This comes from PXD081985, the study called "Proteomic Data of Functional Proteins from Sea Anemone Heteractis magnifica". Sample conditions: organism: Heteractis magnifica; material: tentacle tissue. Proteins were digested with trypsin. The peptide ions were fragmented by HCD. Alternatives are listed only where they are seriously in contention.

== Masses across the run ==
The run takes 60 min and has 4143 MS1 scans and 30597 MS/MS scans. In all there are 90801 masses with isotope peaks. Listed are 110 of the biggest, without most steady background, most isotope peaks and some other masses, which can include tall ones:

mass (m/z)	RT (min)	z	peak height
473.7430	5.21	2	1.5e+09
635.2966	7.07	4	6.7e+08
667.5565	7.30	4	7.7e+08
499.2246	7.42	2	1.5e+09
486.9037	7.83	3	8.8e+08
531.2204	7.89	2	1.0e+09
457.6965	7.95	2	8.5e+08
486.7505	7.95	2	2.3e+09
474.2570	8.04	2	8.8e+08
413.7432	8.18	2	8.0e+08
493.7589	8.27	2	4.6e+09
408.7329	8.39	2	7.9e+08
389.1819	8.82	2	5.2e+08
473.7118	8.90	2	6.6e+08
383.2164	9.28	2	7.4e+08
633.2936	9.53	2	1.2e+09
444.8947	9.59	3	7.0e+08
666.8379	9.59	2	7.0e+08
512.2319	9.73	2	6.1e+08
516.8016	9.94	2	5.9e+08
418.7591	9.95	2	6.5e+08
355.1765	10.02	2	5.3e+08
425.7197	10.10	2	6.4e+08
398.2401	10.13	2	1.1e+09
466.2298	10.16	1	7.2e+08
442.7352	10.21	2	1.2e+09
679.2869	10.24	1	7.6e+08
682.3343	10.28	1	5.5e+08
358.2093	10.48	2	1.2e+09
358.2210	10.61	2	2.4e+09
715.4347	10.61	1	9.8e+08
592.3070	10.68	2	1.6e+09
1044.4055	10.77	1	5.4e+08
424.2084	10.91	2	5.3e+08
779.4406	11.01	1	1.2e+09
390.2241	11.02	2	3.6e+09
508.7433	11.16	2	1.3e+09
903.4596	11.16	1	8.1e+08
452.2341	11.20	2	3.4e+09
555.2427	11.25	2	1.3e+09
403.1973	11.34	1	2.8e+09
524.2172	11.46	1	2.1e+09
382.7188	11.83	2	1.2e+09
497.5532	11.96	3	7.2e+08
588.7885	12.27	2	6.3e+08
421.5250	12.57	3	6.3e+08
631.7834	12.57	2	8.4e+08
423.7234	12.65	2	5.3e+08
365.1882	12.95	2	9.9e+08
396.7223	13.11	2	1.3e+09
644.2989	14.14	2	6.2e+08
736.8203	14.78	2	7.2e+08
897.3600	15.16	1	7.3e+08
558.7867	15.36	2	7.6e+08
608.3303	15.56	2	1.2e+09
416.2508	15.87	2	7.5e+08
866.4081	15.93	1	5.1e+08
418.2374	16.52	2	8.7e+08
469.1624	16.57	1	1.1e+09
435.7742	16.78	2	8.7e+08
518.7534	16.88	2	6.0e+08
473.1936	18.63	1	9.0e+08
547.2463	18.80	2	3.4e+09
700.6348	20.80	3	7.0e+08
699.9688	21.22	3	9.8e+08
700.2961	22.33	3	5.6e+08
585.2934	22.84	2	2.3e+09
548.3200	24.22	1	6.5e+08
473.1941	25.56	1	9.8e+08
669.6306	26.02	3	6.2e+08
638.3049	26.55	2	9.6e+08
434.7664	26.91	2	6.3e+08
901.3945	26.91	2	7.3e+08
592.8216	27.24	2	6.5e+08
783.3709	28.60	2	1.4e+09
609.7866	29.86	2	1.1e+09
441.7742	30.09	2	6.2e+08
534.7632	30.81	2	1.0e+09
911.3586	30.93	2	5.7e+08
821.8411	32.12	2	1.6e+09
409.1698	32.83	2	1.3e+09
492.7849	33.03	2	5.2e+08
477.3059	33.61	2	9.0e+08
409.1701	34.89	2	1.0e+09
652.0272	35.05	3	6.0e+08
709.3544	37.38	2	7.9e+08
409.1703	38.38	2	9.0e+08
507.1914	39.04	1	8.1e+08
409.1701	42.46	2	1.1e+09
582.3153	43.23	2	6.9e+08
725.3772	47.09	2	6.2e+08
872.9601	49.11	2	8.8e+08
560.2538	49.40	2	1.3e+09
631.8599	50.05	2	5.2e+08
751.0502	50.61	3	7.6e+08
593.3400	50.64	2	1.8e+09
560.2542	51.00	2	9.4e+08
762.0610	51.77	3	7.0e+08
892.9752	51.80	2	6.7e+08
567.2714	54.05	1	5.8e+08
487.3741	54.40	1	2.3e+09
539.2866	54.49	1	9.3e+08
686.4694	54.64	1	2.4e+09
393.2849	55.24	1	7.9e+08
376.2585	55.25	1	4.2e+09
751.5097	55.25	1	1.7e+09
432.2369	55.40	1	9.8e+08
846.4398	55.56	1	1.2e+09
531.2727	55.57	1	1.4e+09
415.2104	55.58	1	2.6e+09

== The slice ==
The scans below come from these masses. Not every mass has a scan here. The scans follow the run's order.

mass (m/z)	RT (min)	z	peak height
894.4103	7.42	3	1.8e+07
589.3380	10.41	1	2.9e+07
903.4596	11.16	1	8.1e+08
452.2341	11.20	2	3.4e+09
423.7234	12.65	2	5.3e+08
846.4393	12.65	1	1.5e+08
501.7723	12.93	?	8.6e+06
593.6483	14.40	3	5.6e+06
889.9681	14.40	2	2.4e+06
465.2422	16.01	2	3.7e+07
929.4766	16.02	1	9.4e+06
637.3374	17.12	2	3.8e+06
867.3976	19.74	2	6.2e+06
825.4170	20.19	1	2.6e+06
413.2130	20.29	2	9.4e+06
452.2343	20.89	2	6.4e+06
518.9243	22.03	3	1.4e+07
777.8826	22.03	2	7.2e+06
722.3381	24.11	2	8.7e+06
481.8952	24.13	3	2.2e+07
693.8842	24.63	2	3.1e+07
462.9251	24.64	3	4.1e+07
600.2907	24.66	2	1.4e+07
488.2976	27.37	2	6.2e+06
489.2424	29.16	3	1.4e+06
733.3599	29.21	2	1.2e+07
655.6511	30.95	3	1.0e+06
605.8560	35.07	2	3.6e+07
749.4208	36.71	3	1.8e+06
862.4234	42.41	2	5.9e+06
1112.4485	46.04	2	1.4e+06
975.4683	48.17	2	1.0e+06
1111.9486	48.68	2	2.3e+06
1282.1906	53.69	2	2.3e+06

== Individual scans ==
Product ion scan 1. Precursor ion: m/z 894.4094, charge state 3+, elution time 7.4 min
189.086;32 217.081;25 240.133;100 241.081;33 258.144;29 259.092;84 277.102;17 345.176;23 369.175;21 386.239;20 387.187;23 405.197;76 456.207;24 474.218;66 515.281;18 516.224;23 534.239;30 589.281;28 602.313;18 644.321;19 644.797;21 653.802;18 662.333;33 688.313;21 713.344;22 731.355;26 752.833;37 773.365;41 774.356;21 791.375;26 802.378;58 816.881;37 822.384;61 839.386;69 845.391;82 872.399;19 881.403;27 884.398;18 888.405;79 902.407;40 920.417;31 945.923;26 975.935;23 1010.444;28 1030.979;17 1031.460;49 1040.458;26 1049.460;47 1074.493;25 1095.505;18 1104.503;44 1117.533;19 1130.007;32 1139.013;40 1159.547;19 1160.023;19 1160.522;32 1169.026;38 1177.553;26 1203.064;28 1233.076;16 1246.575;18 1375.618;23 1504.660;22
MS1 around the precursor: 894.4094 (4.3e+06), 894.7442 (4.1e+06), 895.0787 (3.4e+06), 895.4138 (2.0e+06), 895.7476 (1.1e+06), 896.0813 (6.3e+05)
Candidate sequences: no confident match

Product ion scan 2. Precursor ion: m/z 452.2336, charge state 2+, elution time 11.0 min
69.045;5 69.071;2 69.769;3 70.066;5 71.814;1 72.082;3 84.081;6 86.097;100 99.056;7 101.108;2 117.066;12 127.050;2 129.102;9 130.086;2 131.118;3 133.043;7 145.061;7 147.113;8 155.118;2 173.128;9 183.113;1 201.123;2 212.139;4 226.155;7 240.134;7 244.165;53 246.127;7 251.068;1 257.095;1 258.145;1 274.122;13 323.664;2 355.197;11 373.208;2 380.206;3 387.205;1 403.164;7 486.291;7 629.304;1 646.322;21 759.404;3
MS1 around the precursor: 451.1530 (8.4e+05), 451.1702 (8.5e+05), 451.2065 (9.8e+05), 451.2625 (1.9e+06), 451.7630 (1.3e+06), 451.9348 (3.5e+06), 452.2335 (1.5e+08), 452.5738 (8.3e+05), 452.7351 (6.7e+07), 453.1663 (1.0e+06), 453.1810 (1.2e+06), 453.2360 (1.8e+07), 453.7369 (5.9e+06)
Candidate sequences:
- GSIC(+57.02)LEPK, almost certain
Explained peaks: 86.097 imm L/I, 244.165 y_2, 646.322 y_5, 274.122 internal-IC(+57.02), 117.066 a_2, 355.197 y_3-H2O, 173.128 internal-SI-CO, 129.102 y_1-H2O, 147.113 y_1, 145.061 b_2, 486.291 y_4, 226.155 y_2-H2O, 246.127 internal-IC(+57.02)-CO, 240.134 b_3-H2O, 403.164 internal-C(+57.02)LE, 133.043 imm C(cam), 84.081 imm K-NH3, 70.066 imm P, 759.404 y_6, 380.206 y_6^2+, 373.208 y_3, 130.086 y_1-NH3, 101.108 imm K, 323.664 y_5^2+, 201.123 internal-SI, 127.050 b_2-H2O, 183.113 internal-SI-H2O, 387.205 internal-IC(+57.02)L, 258.145 b_3

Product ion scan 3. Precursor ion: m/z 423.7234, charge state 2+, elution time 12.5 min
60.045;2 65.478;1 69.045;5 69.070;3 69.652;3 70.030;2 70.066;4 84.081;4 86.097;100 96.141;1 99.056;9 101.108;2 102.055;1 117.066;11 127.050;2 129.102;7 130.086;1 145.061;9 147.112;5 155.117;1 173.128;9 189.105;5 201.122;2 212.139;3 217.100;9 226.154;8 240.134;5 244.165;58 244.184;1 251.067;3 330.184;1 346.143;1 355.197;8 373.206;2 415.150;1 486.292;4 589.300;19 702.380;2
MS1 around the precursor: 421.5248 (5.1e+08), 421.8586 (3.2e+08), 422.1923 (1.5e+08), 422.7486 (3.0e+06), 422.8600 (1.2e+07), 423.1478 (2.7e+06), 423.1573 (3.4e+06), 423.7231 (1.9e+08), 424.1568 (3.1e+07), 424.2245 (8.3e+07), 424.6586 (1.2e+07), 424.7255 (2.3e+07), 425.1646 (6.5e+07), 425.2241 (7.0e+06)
Relative to scan 2, the neutral mass is about 57.02 Da lighter. Shared peaks include that scan's b_2, y_1, y_2, y_3 and y_4. Moved by the same mass: scan 2's y_5 to 589.300, y_6 to 702.380.
Candidate sequences:
- GSICLEPK, almost certain
Explained peaks: 86.097 imm L/I, 244.165 y_2, 589.300 y_5, 117.066 a_2, 217.100 internal-IC, 145.061 b_2, 173.128 internal-SI-CO, 226.154 y_2-H2O, 355.197 y_3-H2O, 129.102 y_1-H2O, 189.105 internal-IC-CO, 240.134 b_3-H2O, 147.112 y_1, 70.066 imm P, 84.081 imm K-NH3, 486.292 y_4, 60.045 imm S, 101.108 imm K, 373.206 y_3, 127.050 b_2-H2O, 702.380 y_6, 201.122 internal-SI, 346.143 internal-CLE, 102.055 imm E, 130.086 y_1-NH3, 330.184 internal-ICL

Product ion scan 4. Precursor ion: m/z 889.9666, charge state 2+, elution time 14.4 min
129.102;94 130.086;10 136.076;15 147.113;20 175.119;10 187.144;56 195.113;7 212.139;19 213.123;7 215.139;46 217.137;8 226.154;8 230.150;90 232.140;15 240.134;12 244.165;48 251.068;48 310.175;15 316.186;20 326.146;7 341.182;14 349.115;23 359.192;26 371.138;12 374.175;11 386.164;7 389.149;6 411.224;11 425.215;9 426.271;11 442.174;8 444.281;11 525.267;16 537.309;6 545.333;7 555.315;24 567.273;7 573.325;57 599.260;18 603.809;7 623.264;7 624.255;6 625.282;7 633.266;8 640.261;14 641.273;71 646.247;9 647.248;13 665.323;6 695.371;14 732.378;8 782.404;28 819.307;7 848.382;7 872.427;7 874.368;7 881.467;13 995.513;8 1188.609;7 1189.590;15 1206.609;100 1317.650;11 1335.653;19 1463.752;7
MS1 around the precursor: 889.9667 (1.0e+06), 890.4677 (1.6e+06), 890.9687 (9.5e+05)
Candidate sequences:
- TLTKEPNNVTGINSYK, almost certain
Explained peaks: 1206.609 y_11, 129.102 y_1-H2O, 230.150 internal-TK, 573.325 b_5, 187.144 a_2, 215.139 b_2, 782.404 y_7, 359.192 internal-TKE, 555.315 b_5-H2O, 316.186 b_3, 147.113 y_1, 212.139 internal-TK-H2O, 1335.653 y_12, 136.076 imm Y, 1189.590 y_11-NH3, 310.175 y_2, 341.182 internal-TKE-H2O, 881.467 y_8, 426.271 b_4-H2O, 1317.650 y_12-H2O, 444.281 b_4, 130.086 y_1-NH3, 425.215 internal-PNNV, 995.513 y_9, 732.378 y_13^2+, 326.146 internal-PNN, 603.809 y_11^2+, 1188.609 y_11-H2O, 1463.752 y_13, 545.333 a_5

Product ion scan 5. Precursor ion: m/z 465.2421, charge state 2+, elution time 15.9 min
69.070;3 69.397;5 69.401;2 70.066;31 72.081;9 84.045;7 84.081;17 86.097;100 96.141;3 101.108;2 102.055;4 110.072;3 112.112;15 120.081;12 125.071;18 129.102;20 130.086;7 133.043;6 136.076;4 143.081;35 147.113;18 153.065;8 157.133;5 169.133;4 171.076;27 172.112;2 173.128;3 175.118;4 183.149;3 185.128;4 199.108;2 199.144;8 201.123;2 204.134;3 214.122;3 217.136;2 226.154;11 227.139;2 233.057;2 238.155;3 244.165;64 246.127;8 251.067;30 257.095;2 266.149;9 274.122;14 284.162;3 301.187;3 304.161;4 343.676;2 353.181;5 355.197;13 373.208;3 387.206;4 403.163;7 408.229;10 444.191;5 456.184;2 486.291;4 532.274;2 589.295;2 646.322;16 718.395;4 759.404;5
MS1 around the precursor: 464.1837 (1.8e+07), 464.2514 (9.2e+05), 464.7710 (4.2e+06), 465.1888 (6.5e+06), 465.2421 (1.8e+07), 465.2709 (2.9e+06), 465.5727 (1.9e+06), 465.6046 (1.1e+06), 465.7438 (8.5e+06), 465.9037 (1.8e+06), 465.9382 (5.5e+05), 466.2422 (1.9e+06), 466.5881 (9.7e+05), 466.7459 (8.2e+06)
Against scan 2, this peptide measures about 26.02 Da heavier. Shared peaks include that scan's y_1, y_2, y_3, y_4, y_5 and y_6. Shifted by that mass: that scan's b_2 to 171.076, b_3 to 284.162.
Candidate sequences:
- (+26.02)-GSIC(+57.02)LEPK, highly likely
Explained peaks: 86.097 imm L/I, 244.165 y_2, 143.081 a_2, 70.066 imm P, 171.076 b_2, 129.102 y_1-H2O, 147.113 y_1, 84.081 imm K-NH3, 646.322 y_5, 274.122 internal-IC(+57.02), 355.197 y_3-H2O, 226.154 y_2-H2O, 266.149 b_3-H2O, 246.127 internal-IC(+57.02)-CO, 153.065 b_2-H2O, 403.163 internal-C(+57.02)LE, 130.086 y_1-NH3, 84.045 b_1, 133.043 imm C(cam), 759.404 y_6, 444.191 b_4, 102.055 imm E, 486.291 y_4, 387.206 internal-IC(+57.02)L, 284.162 b_3, 373.208 y_3, 173.128 internal-SI-CO, 101.108 imm K, 201.123 internal-SI, 227.139 y_2-NH3

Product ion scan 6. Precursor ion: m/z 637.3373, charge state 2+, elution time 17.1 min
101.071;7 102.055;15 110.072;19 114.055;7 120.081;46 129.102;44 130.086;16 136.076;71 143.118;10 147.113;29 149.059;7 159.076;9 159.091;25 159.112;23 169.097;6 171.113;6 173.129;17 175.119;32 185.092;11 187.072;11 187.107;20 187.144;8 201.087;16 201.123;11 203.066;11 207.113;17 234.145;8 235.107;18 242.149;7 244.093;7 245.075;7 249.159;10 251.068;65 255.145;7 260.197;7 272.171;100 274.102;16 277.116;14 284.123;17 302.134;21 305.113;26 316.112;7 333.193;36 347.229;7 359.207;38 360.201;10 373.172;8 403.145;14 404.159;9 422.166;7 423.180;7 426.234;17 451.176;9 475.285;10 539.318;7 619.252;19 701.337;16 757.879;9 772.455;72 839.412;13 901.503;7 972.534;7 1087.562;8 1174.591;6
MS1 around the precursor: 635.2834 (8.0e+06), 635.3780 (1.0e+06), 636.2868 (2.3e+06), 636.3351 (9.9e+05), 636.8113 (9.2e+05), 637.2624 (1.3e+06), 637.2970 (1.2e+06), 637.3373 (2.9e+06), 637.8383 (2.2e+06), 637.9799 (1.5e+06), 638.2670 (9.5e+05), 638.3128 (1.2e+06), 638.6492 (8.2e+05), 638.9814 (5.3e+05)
Candidate sequences:
- VADSEPSIQLSK, almost certain
Explained peaks: 772.455 y_7, 129.102 y_1-H2O, 147.113 y_1, 130.086 y_1-NH3, 102.055 imm E, 143.118 a_2, 475.285 y_4, 373.172 b_4, 234.145 y_2, 101.071 imm Q, 347.229 y_3, 901.503 y_8, 171.113 b_2, 1174.591 y_11

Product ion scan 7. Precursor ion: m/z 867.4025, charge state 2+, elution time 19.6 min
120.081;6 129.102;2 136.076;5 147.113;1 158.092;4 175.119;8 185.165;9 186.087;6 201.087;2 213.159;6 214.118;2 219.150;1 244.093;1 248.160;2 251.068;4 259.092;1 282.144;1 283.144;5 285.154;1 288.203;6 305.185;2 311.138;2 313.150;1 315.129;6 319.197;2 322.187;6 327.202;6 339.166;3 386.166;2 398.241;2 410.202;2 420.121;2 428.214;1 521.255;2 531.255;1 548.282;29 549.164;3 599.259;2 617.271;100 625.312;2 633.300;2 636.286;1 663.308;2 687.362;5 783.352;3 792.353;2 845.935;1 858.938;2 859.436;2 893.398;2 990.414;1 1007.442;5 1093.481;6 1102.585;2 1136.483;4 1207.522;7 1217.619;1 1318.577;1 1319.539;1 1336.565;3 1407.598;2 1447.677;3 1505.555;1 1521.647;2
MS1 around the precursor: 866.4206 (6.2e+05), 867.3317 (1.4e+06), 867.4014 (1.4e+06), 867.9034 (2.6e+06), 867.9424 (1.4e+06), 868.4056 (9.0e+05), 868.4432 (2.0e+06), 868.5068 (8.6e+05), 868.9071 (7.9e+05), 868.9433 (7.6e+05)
Candidate sequences:
- LVNAEAENTEDPEFR, almost certain
Explained peaks: 548.282 y_4, 185.165 a_2, 175.119 y_1, 1207.522 y_10, 322.187 y_2, 327.202 b_3, 315.129 internal-NAE, 213.159 b_2, 120.081 imm F, 1007.442 y_8, 1136.483 y_9, 158.092 y_1-NH3, 1336.565 y_11, 663.308 y_5, 893.398 y_7, 1521.647 y_13, 386.166 internal-NAEA, 398.241 b_4, 792.353 y_6, 1407.598 y_12, 285.154 internal-VNA, 531.255 y_4-NH3, 990.414 y_8-NH3, 1319.539 y_11-NH3

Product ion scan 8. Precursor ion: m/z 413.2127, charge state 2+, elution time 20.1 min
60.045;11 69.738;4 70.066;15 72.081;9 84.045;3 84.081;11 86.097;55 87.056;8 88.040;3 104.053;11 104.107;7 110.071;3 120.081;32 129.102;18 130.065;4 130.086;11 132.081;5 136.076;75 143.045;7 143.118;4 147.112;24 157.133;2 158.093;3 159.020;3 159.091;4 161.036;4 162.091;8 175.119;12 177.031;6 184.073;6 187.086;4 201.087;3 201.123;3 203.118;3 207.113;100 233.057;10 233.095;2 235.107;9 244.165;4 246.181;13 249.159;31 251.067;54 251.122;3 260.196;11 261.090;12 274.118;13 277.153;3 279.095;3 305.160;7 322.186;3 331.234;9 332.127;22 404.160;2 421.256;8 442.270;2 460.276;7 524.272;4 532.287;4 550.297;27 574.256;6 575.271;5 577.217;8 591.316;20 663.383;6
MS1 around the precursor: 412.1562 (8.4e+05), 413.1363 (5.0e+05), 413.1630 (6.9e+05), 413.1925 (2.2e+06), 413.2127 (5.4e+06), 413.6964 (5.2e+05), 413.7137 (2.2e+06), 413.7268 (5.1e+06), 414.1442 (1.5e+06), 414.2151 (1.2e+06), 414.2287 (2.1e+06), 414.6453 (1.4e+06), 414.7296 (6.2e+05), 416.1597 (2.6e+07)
Candidate sequences:
- SFMEALK, highly likely
Explained peaks: 207.113 a_2, 86.097 imm L/I, 120.081 imm F, 147.112 y_1, 332.127 internal-MEA, 591.316 y_5, 129.102 y_1-H2O, 130.086 y_1-NH3, 84.081 imm K-NH3, 260.196 y_2, 60.045 a_1, 104.053 imm M, 235.107 b_2, 331.234 y_3, 460.276 y_4, 84.045 imm E-H2O, 442.270 y_4-H2O

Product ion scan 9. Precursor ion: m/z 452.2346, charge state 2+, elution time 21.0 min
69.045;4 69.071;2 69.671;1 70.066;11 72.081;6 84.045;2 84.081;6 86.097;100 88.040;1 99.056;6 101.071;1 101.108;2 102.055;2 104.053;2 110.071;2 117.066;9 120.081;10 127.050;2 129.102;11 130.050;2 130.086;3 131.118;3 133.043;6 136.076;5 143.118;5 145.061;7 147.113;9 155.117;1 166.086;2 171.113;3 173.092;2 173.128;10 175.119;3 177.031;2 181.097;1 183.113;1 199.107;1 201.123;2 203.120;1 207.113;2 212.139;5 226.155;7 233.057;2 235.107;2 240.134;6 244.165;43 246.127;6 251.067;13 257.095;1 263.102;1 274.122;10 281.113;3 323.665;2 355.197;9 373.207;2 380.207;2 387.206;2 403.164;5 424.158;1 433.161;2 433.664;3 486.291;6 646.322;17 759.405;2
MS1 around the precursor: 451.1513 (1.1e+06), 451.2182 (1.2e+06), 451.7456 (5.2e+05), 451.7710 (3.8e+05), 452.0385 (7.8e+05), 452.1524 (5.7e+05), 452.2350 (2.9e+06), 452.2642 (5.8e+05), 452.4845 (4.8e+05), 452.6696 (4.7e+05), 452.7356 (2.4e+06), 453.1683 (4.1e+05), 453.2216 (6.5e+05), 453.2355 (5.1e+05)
The same precursor as scan 2, but 10 min later. Shared peaks include that scan's y_1, y_2, y_3, y_4, y_5, y_5^2+, y_6 and y_6^2+.
Candidate sequences:
- GSIC(+57.02)LEPK, highly likely
Explained peaks: 86.097 imm L/I, 244.165 y_2, 646.322 y_5, 70.066 imm P, 129.102 y_1-H2O, 274.122 internal-IC(+57.02), 173.128 internal-SI-CO, 147.113 y_1, 355.197 y_3-H2O, 117.066 a_2, 145.061 b_2, 226.155 y_2-H2O, 84.081 imm K-NH3, 240.134 b_3-H2O, 133.043 imm C(cam), 246.127 internal-IC(+57.02)-CO, 486.291 y_4, 403.164 internal-C(+57.02)LE, 130.086 y_1-NH3, 759.405 y_6, 84.045 imm E-H2O, 373.207 y_3, 201.123 internal-SI, 323.665 y_5^2+, 127.050 b_2-H2O, 387.206 internal-IC(+57.02)L, 101.108 imm K, 380.207 y_6^2+, 102.055 imm E, 183.113 internal-SI-H2O

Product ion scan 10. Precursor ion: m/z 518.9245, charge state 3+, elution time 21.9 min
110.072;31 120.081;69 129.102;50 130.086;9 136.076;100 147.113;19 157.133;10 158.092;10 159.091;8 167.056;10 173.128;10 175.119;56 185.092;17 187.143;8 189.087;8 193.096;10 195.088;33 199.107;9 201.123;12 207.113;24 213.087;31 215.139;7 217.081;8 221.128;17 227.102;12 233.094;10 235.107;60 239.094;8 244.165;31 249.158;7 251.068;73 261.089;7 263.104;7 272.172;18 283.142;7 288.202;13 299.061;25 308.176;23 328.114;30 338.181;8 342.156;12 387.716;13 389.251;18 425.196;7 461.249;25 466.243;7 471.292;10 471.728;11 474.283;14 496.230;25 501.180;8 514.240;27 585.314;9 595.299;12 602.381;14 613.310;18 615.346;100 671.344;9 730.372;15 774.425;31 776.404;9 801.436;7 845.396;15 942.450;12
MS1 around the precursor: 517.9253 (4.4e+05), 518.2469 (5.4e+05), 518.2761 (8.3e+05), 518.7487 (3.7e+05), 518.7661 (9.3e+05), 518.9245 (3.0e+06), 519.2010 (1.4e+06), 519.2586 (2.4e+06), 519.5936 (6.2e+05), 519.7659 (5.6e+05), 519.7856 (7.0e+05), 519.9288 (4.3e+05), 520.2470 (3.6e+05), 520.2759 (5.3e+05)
Candidate sequences:
- GHFTAVPDDPETLR, almost certain
Explained peaks: 615.346 y_5, 120.081 imm F, 175.119 y_1, 195.088 b_2, 110.072 imm H, 328.114 internal-PDD, 514.240 b_5, 496.230 b_5-H2O, 308.176 y_5^2+, 613.310 b_6, 389.251 y_3, 730.372 y_6, 845.396 y_7, 288.202 y_2, 342.156 b_3, 595.299 b_6-H2O, 942.450 y_8, 471.728 y_8^2+, 158.092 y_1-NH3, 585.314 a_6, 425.196 b_4-H2O

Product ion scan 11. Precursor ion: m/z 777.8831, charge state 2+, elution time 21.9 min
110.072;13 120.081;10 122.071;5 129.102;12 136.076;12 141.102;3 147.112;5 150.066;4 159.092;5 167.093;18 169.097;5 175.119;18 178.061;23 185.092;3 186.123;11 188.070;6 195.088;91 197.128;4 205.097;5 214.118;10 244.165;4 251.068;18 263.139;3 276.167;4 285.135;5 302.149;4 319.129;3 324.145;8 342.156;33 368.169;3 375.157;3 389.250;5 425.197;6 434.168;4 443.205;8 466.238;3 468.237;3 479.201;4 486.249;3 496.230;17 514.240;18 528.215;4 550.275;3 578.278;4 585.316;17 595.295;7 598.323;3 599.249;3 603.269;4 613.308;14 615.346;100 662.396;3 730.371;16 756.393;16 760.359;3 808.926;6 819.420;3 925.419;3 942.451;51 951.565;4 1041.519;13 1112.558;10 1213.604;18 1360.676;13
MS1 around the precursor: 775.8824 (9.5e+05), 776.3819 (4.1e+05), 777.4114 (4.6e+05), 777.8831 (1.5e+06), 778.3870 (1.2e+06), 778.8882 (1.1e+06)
The same neutral mass as scan 10, at another charge and at about the same time. Shared peaks include scan 10's b_3, b_5, b_6, y_1, y_3, y_5, y_6 and y_8.
Candidate sequences:
- GHFTAVPDDPETLR, almost certain
Explained peaks: 615.346 y_5, 195.088 b_2, 942.451 y_8, 342.156 b_3, 167.093 a_2, 514.240 b_5, 1213.604 y_11, 175.119 y_1, 585.316 a_6, 496.230 b_5-H2O, 730.371 y_6, 613.308 b_6, 1041.519 y_9, 110.072 imm H, 1360.676 y_12, 120.081 imm F, 1112.558 y_10, 324.145 b_3-H2O, 443.205 b_4, 595.295 b_6-H2O, 425.197 b_4-H2O, 389.250 y_3, 285.135 internal-HF, 197.128 internal-VP, 486.249 a_5, 598.323 y_5-NH3, 925.419 y_8-NH3

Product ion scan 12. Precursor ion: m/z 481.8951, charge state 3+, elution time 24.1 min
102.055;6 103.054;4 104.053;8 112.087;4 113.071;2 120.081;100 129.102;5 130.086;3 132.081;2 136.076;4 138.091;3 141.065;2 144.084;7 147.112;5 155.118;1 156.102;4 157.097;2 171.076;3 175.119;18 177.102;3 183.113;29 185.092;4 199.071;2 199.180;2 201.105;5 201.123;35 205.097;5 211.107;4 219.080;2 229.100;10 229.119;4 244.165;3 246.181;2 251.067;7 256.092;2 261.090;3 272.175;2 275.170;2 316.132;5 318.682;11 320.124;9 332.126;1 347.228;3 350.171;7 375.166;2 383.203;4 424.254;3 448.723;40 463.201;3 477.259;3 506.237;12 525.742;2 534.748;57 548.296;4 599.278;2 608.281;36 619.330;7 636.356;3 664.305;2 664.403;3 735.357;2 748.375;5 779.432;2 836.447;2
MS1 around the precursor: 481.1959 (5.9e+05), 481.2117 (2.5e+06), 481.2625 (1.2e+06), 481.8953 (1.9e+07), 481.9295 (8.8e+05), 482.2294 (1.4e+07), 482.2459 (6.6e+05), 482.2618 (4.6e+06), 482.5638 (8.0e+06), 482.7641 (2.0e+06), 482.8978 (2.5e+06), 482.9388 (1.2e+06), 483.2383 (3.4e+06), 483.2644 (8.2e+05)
Candidate sequences:
- EVFGDMEAAYRR, almost certain
Explained peaks: 120.081 imm F, 534.748 y_9^2+, 448.723 y_7^2+, 608.281 y_10^2+, 201.123 a_2, 175.119 y_1, 506.237 y_8^2+, 318.682 y_5^2+, 320.124 internal-FGD, 104.053 imm M, 619.330 y_5-NH3, 102.055 a_1, 748.375 y_6-NH3, 205.097 internal-FG, 211.107 b_2-H2O, 383.203 y_6^2+, 112.087 imm R-NH3, 548.296 y_4-NH3, 136.076 imm Y, 229.119 b_2, 261.090 internal-ME, 477.259 y_3-NH3, 177.102 internal-FG-CO, 636.356 y_5, 525.742 y_9-H2O^2+, 599.278 y_10-H2O^2+, 332.126 internal-MEA

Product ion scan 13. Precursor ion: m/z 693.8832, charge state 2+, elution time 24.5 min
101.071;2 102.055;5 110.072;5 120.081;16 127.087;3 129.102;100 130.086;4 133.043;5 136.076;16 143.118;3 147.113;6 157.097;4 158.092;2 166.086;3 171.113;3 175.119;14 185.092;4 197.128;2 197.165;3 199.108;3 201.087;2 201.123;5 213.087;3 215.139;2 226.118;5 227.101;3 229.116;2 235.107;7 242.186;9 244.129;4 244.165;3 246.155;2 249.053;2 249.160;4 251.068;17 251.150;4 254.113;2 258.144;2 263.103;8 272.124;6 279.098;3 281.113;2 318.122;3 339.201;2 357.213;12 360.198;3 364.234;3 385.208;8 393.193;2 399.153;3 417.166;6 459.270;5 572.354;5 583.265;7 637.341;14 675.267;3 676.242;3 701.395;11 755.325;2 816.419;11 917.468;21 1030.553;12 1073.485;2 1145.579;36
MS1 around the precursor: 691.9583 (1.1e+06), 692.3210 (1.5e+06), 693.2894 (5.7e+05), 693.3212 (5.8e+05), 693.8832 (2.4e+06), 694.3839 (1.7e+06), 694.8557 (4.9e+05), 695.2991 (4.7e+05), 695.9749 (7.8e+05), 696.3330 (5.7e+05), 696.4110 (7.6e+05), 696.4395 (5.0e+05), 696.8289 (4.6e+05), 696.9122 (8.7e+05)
Candidate sequences:
- IKDLTDEIVNAR, almost certain
Explained peaks: 1145.579 y_10, 917.468 y_8, 175.119 y_1, 637.341 y_11^2+, 357.213 b_3, 1030.553 y_9, 701.395 y_6, 816.419 y_7, 242.186 b_2, 459.270 y_4, 572.354 y_5, 102.055 imm E, 360.198 y_3, 339.201 b_3-H2O, 246.155 y_2, 158.092 y_1-NH3

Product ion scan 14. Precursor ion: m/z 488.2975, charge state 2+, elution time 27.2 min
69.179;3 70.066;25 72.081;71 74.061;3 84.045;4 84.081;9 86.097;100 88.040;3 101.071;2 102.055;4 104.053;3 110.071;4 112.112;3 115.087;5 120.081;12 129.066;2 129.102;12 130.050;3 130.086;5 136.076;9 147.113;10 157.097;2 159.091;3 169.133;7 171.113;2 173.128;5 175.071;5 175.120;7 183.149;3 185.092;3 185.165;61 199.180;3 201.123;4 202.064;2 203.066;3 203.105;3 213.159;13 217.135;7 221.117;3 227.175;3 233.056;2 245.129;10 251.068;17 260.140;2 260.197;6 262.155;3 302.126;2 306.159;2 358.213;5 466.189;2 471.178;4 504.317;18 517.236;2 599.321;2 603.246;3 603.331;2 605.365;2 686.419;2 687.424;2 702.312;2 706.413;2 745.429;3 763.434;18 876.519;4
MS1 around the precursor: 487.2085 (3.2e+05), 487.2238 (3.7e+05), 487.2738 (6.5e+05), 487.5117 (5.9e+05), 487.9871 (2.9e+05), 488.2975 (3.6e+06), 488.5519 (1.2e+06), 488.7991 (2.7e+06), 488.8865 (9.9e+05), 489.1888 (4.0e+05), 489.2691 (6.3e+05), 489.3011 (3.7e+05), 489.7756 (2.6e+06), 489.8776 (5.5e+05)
Candidate sequences:
- VLGTTPFIK, almost certain
Explained peaks: 86.097 imm L/I, 72.081 imm V, 185.165 a_2, 70.066 imm P, 763.434 y_7, 504.317 y_4, 213.159 b_2, 129.102 y_1-H2O, 120.081 imm F, 245.129 internal-PF, 147.113 y_1, 84.081 imm K-NH3, 217.135 internal-PF-CO, 260.197 y_2, 130.086 y_1-NH3, 358.213 internal-PFI, 876.519 y_8, 74.061 imm T, 745.429 y_7-H2O, 171.113 internal-LG, 605.365 y_5, 706.413 y_6

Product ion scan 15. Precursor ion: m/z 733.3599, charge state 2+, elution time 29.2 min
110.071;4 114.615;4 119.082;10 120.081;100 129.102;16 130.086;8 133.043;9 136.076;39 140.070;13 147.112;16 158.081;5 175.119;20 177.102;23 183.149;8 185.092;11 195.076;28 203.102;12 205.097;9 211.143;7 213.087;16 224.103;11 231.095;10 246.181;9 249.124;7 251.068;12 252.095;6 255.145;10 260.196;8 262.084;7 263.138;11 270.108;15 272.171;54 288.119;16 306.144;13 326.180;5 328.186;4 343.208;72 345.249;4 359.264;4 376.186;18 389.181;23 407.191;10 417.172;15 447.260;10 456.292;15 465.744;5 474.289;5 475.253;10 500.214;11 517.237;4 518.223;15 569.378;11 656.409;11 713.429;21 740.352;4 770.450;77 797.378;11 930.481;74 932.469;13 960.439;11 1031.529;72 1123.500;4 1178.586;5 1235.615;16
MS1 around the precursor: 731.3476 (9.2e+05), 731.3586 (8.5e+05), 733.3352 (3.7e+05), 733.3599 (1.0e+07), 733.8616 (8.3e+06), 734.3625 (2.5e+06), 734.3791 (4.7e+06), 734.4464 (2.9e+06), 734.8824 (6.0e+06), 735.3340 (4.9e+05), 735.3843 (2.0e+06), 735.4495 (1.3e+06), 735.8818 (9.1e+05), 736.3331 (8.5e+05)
Candidate sequences:
- ETGFTC(+57.02)GGSLIAPR, almost certain
Explained peaks: 120.081 imm F, 770.450 y_8, 930.481 y_9, 1031.529 y_10, 343.208 y_3, 272.171 y_2, 177.102 internal-GF-CO, 713.429 y_7, 175.119 y_1, 1235.615 y_12, 288.119 b_3, 213.087 b_2-H2O, 417.172 b_4-H2O, 270.108 b_3-H2O, 456.292 y_4, 518.223 b_5-H2O, 306.144 internal-TGF, 203.102 a_2, 656.409 y_6, 569.378 y_5, 231.095 b_2, 407.191 internal-TGFT, 255.145 y_2-NH3, 133.043 imm C(cam), 205.097 internal-GF, 249.124 internal-FT, 262.084 internal-TC(+57.02), 465.744 y_9^2+, 326.180 y_3-NH3, 1178.586 y_11, 1123.500 b_11

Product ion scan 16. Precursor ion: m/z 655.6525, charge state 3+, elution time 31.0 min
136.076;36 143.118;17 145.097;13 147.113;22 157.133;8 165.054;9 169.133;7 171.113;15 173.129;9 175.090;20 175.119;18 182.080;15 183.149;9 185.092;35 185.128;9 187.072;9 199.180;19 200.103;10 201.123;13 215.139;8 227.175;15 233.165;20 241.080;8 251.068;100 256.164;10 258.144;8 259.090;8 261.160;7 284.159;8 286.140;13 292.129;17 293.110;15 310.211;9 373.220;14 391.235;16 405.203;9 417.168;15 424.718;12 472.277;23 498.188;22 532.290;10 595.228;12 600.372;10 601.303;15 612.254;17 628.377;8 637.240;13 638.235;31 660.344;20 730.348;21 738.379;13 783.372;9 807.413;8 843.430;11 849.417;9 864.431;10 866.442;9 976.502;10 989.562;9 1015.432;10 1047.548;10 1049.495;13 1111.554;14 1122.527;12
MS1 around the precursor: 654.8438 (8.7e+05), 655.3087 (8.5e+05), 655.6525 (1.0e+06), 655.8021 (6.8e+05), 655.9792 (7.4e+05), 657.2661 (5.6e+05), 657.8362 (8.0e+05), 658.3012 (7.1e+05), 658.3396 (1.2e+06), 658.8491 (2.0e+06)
Candidate sequences:
- RVFEQFGEELENNPTR, highly likely
Explained peaks: 730.348 y_6, 660.344 b_5, 175.119 y_1, 601.303 y_5, 373.220 y_3, 1122.527 b_9, 843.430 y_7, 864.431 b_7, 532.290 b_4, 807.413 b_6

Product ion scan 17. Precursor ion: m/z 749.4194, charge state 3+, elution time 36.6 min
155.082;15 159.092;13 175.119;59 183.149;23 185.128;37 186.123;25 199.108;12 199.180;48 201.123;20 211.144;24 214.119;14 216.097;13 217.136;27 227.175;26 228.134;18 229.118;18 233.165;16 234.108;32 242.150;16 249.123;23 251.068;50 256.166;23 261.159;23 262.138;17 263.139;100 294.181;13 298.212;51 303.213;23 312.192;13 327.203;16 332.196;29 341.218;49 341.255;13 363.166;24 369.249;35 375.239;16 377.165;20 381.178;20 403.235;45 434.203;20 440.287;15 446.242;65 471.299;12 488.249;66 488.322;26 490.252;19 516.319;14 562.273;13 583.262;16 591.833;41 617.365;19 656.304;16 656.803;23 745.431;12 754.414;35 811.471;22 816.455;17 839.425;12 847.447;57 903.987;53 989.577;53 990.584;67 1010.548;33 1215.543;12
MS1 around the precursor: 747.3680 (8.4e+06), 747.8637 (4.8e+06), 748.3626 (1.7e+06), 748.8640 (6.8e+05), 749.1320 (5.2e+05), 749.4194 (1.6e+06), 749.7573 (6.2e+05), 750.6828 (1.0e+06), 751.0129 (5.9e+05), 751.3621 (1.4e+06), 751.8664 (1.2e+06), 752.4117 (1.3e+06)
Candidate sequences: no peptide assigned

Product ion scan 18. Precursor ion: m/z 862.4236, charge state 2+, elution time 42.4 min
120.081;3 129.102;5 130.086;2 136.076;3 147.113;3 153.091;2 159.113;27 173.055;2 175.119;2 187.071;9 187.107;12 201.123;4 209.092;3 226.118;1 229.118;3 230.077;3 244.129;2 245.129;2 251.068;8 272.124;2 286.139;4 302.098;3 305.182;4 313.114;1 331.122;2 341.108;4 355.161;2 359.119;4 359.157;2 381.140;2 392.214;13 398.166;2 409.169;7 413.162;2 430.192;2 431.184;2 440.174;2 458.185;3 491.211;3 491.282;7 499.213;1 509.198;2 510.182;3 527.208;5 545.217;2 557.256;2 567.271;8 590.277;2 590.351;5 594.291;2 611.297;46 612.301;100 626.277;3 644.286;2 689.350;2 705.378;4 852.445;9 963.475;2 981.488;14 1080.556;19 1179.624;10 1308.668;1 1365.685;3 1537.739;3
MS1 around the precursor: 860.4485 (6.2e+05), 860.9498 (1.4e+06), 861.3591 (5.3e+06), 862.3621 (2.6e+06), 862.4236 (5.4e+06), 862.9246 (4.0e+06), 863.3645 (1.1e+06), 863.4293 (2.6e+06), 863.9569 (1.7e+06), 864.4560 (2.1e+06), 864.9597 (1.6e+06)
Candidate sequences: none found

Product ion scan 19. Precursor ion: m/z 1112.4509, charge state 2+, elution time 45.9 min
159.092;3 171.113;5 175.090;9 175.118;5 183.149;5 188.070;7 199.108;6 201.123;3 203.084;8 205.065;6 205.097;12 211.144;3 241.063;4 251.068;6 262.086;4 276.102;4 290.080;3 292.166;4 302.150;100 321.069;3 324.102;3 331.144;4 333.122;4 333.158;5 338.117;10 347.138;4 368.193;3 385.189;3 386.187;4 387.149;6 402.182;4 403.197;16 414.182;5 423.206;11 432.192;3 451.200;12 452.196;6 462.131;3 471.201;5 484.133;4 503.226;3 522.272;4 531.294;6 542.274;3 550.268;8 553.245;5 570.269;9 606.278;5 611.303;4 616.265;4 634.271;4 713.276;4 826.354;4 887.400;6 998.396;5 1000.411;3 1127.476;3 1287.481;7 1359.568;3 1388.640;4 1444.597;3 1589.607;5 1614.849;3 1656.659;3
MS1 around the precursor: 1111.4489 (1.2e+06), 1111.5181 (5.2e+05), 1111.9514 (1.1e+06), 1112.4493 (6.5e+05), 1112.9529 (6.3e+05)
Candidate sequences:
- AMAGM(+15.99)GVC(+57.02)EGDLC(+57.02)C(+57.02)YKTPW via the M+2 peak, highly likely
Explained peaks: 302.150 y_2, 403.197 y_3, 205.097 y_1, 570.269 b_7-CH4SO, 175.090 a_2, 203.084 b_2, 531.294 y_4, 199.108 internal-TP, 452.196 internal-C(+57.02)YK, 205.065 internal-GM(+15.99), 471.201 b_6-CH4SO, 171.113 internal-TP-CO, 414.182 b_5-CH4SO, 553.245 internal-C(+57.02)YKT, 262.086 internal-GM(+15.99)G, 276.102 internal-AGM(+15.99), 292.166 internal-YK, 333.122 internal-AGM(+15.99)G, 484.133 internal-C(+57.02)C(+57.02)Y, 634.271 b_7, 331.144 b_4, 616.265 b_7-H2O, 321.069 internal-C(+57.02)C(+57.02), 159.092 imm W, 324.102 internal-C(+57.02)Y, 462.131 internal-C(+57.02)EGD, 290.080 internal-C(+57.02)E, 385.189 y_3-H2O

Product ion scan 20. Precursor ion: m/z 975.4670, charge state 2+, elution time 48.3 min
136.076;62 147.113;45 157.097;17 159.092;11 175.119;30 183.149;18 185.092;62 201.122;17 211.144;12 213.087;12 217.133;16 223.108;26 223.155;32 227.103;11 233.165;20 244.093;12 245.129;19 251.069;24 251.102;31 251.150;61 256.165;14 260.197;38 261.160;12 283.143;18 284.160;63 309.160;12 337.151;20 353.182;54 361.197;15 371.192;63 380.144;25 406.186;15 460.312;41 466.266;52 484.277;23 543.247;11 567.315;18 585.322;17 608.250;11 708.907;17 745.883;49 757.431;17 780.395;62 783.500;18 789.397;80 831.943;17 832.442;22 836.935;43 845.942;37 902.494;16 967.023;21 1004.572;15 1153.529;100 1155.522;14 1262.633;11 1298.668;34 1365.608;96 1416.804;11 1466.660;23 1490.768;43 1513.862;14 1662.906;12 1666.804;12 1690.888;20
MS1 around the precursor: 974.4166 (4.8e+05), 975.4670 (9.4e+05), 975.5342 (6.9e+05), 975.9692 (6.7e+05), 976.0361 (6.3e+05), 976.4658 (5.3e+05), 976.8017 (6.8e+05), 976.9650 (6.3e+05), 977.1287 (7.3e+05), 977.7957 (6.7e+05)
Candidate sequences:
- (+26.02)-TGVSLTPDPYATISC(+57.02)EGR, about even
Explained peaks: 1153.529 y_10, 1365.608 y_12, 371.192 b_4, 284.160 b_3, 136.076 imm Y, 185.092 b_2, 353.182 b_4-H2O, 466.266 b_5-H2O, 175.119 y_1, 1466.660 y_13, 484.277 b_5, 567.315 b_6-H2O, 585.322 b_6, 157.097 a_2, 256.165 a_3, 608.250 y_5

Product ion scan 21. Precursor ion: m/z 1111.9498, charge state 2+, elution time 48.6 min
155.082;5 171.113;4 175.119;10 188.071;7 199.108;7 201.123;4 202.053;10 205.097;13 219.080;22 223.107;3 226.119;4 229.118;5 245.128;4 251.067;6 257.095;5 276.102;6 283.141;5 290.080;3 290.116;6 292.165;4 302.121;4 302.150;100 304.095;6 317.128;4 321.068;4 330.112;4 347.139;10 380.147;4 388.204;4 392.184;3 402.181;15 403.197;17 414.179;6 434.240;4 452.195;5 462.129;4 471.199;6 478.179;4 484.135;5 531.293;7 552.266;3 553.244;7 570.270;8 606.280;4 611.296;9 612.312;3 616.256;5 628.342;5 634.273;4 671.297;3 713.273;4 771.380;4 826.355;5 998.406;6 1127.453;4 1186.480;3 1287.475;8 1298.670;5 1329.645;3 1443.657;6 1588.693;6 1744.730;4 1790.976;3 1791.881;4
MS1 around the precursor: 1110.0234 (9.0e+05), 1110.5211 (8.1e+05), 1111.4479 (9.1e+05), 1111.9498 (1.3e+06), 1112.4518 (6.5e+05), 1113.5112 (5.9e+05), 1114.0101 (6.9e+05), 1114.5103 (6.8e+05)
Candidate sequences:
- AM(+15.99)AGMGVC(+57.02)EGDLC(+57.02)C(+57.02)YKTPW via the M+1 peak, almost certain
Explained peaks: 302.150 y_2, 219.080 b_2, 403.197 y_3, 205.097 y_1, 347.139 b_4, 570.270 b_7-CH4SO, 199.108 internal-TP, 553.244 internal-C(+57.02)YKT, 531.293 y_4, 290.116 b_3, 276.102 internal-M(+15.99)AG, 471.199 b_6-CH4SO, 414.179 b_5-CH4SO, 229.118 internal-DL, 283.141 b_4-CH4SO, 484.135 internal-C(+57.02)C(+57.02)Y, 155.082 b_2-CH4SO, 452.195 internal-C(+57.02)YK, 616.256 b_7-H2O, 321.068 internal-C(+57.02)C(+57.02), 201.123 internal-DL-CO, 226.119 b_3-CH4SO, 292.165 internal-YK, 478.179 b_5, 634.273 b_7, 462.129 internal-C(+57.02)EGD, 171.113 internal-TP-CO, 317.128 internal-GVC(+57.02), 290.080 internal-C(+57.02)E

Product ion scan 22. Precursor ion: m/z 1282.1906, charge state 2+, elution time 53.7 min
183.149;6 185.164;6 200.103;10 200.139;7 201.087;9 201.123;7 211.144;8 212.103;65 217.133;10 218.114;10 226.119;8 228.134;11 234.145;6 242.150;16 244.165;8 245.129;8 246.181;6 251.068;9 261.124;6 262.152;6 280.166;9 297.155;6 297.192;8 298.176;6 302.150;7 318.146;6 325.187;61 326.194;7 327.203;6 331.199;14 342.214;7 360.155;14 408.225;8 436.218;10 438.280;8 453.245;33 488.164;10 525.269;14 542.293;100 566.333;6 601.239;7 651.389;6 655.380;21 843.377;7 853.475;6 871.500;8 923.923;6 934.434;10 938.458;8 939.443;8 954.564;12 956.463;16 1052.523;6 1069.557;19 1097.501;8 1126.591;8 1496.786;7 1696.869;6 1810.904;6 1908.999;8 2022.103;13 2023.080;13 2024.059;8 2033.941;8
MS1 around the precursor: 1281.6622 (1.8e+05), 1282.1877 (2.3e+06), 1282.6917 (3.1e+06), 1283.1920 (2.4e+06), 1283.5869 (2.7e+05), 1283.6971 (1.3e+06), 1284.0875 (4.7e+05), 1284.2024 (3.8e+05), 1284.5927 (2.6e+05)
Candidate sequences:
- NDEELNKLLGGVTIAQGGVLPNIQA, highly likely
Explained peaks: 542.293 y_5, 325.187 internal-LPN, 453.245 internal-PNIQ, 655.380 y_6, 1069.557 b_9, 956.463 b_8, 331.199 y_3, 525.269 y_5-NH3, 2022.103 b_20, 228.134 internal-LGG, 200.103 y_2-H2O, 488.164 b_4, 218.114 y_2, 201.087 y_2-NH3, 939.443 b_8-NH3, 938.458 b_8-H2O, 1126.591 b_10, 1908.999 b_19, 1496.786 b_14, 843.377 b_7, 601.239 b_5, 1052.523 b_9-NH3, 327.203 internal-LGGV

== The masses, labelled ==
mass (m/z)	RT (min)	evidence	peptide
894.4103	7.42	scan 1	no label
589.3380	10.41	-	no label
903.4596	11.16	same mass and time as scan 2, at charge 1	GSIC(+57.02)LEPK
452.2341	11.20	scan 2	GSIC(+57.02)LEPK
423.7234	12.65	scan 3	GSICLEPK
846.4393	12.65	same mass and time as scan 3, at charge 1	GSICLEPK
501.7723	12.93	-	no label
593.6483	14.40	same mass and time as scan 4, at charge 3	TLTKEPNNVTGINSYK
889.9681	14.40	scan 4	TLTKEPNNVTGINSYK
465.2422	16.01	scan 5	(+26.02)-GSIC(+57.02)LEPK
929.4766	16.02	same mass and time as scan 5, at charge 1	(+26.02)-GSIC(+57.02)LEPK
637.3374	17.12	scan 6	VADSEPSIQLSK
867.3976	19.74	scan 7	LVNAEAENTEDPEFR
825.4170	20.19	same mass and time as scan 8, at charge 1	SFMEALK
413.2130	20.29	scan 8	SFMEALK
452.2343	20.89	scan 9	GSIC(+57.02)LEPK
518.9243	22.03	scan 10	GHFTAVPDDPETLR
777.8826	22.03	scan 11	GHFTAVPDDPETLR
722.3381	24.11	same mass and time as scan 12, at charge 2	EVFGDMEAAYRR
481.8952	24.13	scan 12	EVFGDMEAAYRR
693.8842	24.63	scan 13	IKDLTDEIVNAR
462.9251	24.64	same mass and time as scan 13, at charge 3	IKDLTDEIVNAR
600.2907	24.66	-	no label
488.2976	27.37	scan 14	VLGTTPFIK
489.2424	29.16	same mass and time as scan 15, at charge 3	ETGFTC(+57.02)GGSLIAPR
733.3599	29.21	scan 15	ETGFTC(+57.02)GGSLIAPR
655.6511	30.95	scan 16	RVFEQFGEELENNPTR
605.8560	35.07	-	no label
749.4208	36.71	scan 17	no label
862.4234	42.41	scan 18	no label
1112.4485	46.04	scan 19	AMAGM(+15.99)GVC(+57.02)EGDLC(+57.02)C(+57.02)YKTPW via the M+2 peak
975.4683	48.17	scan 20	(+26.02)-TGVSLTPDPYATISC(+57.02)EGR (only a guess)
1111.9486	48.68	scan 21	AM(+15.99)AGMGVC(+57.02)EGDLC(+57.02)C(+57.02)YKTPW via the M+1 peak
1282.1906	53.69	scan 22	NDEELNKLLGGVTIAQGGVLPNIQA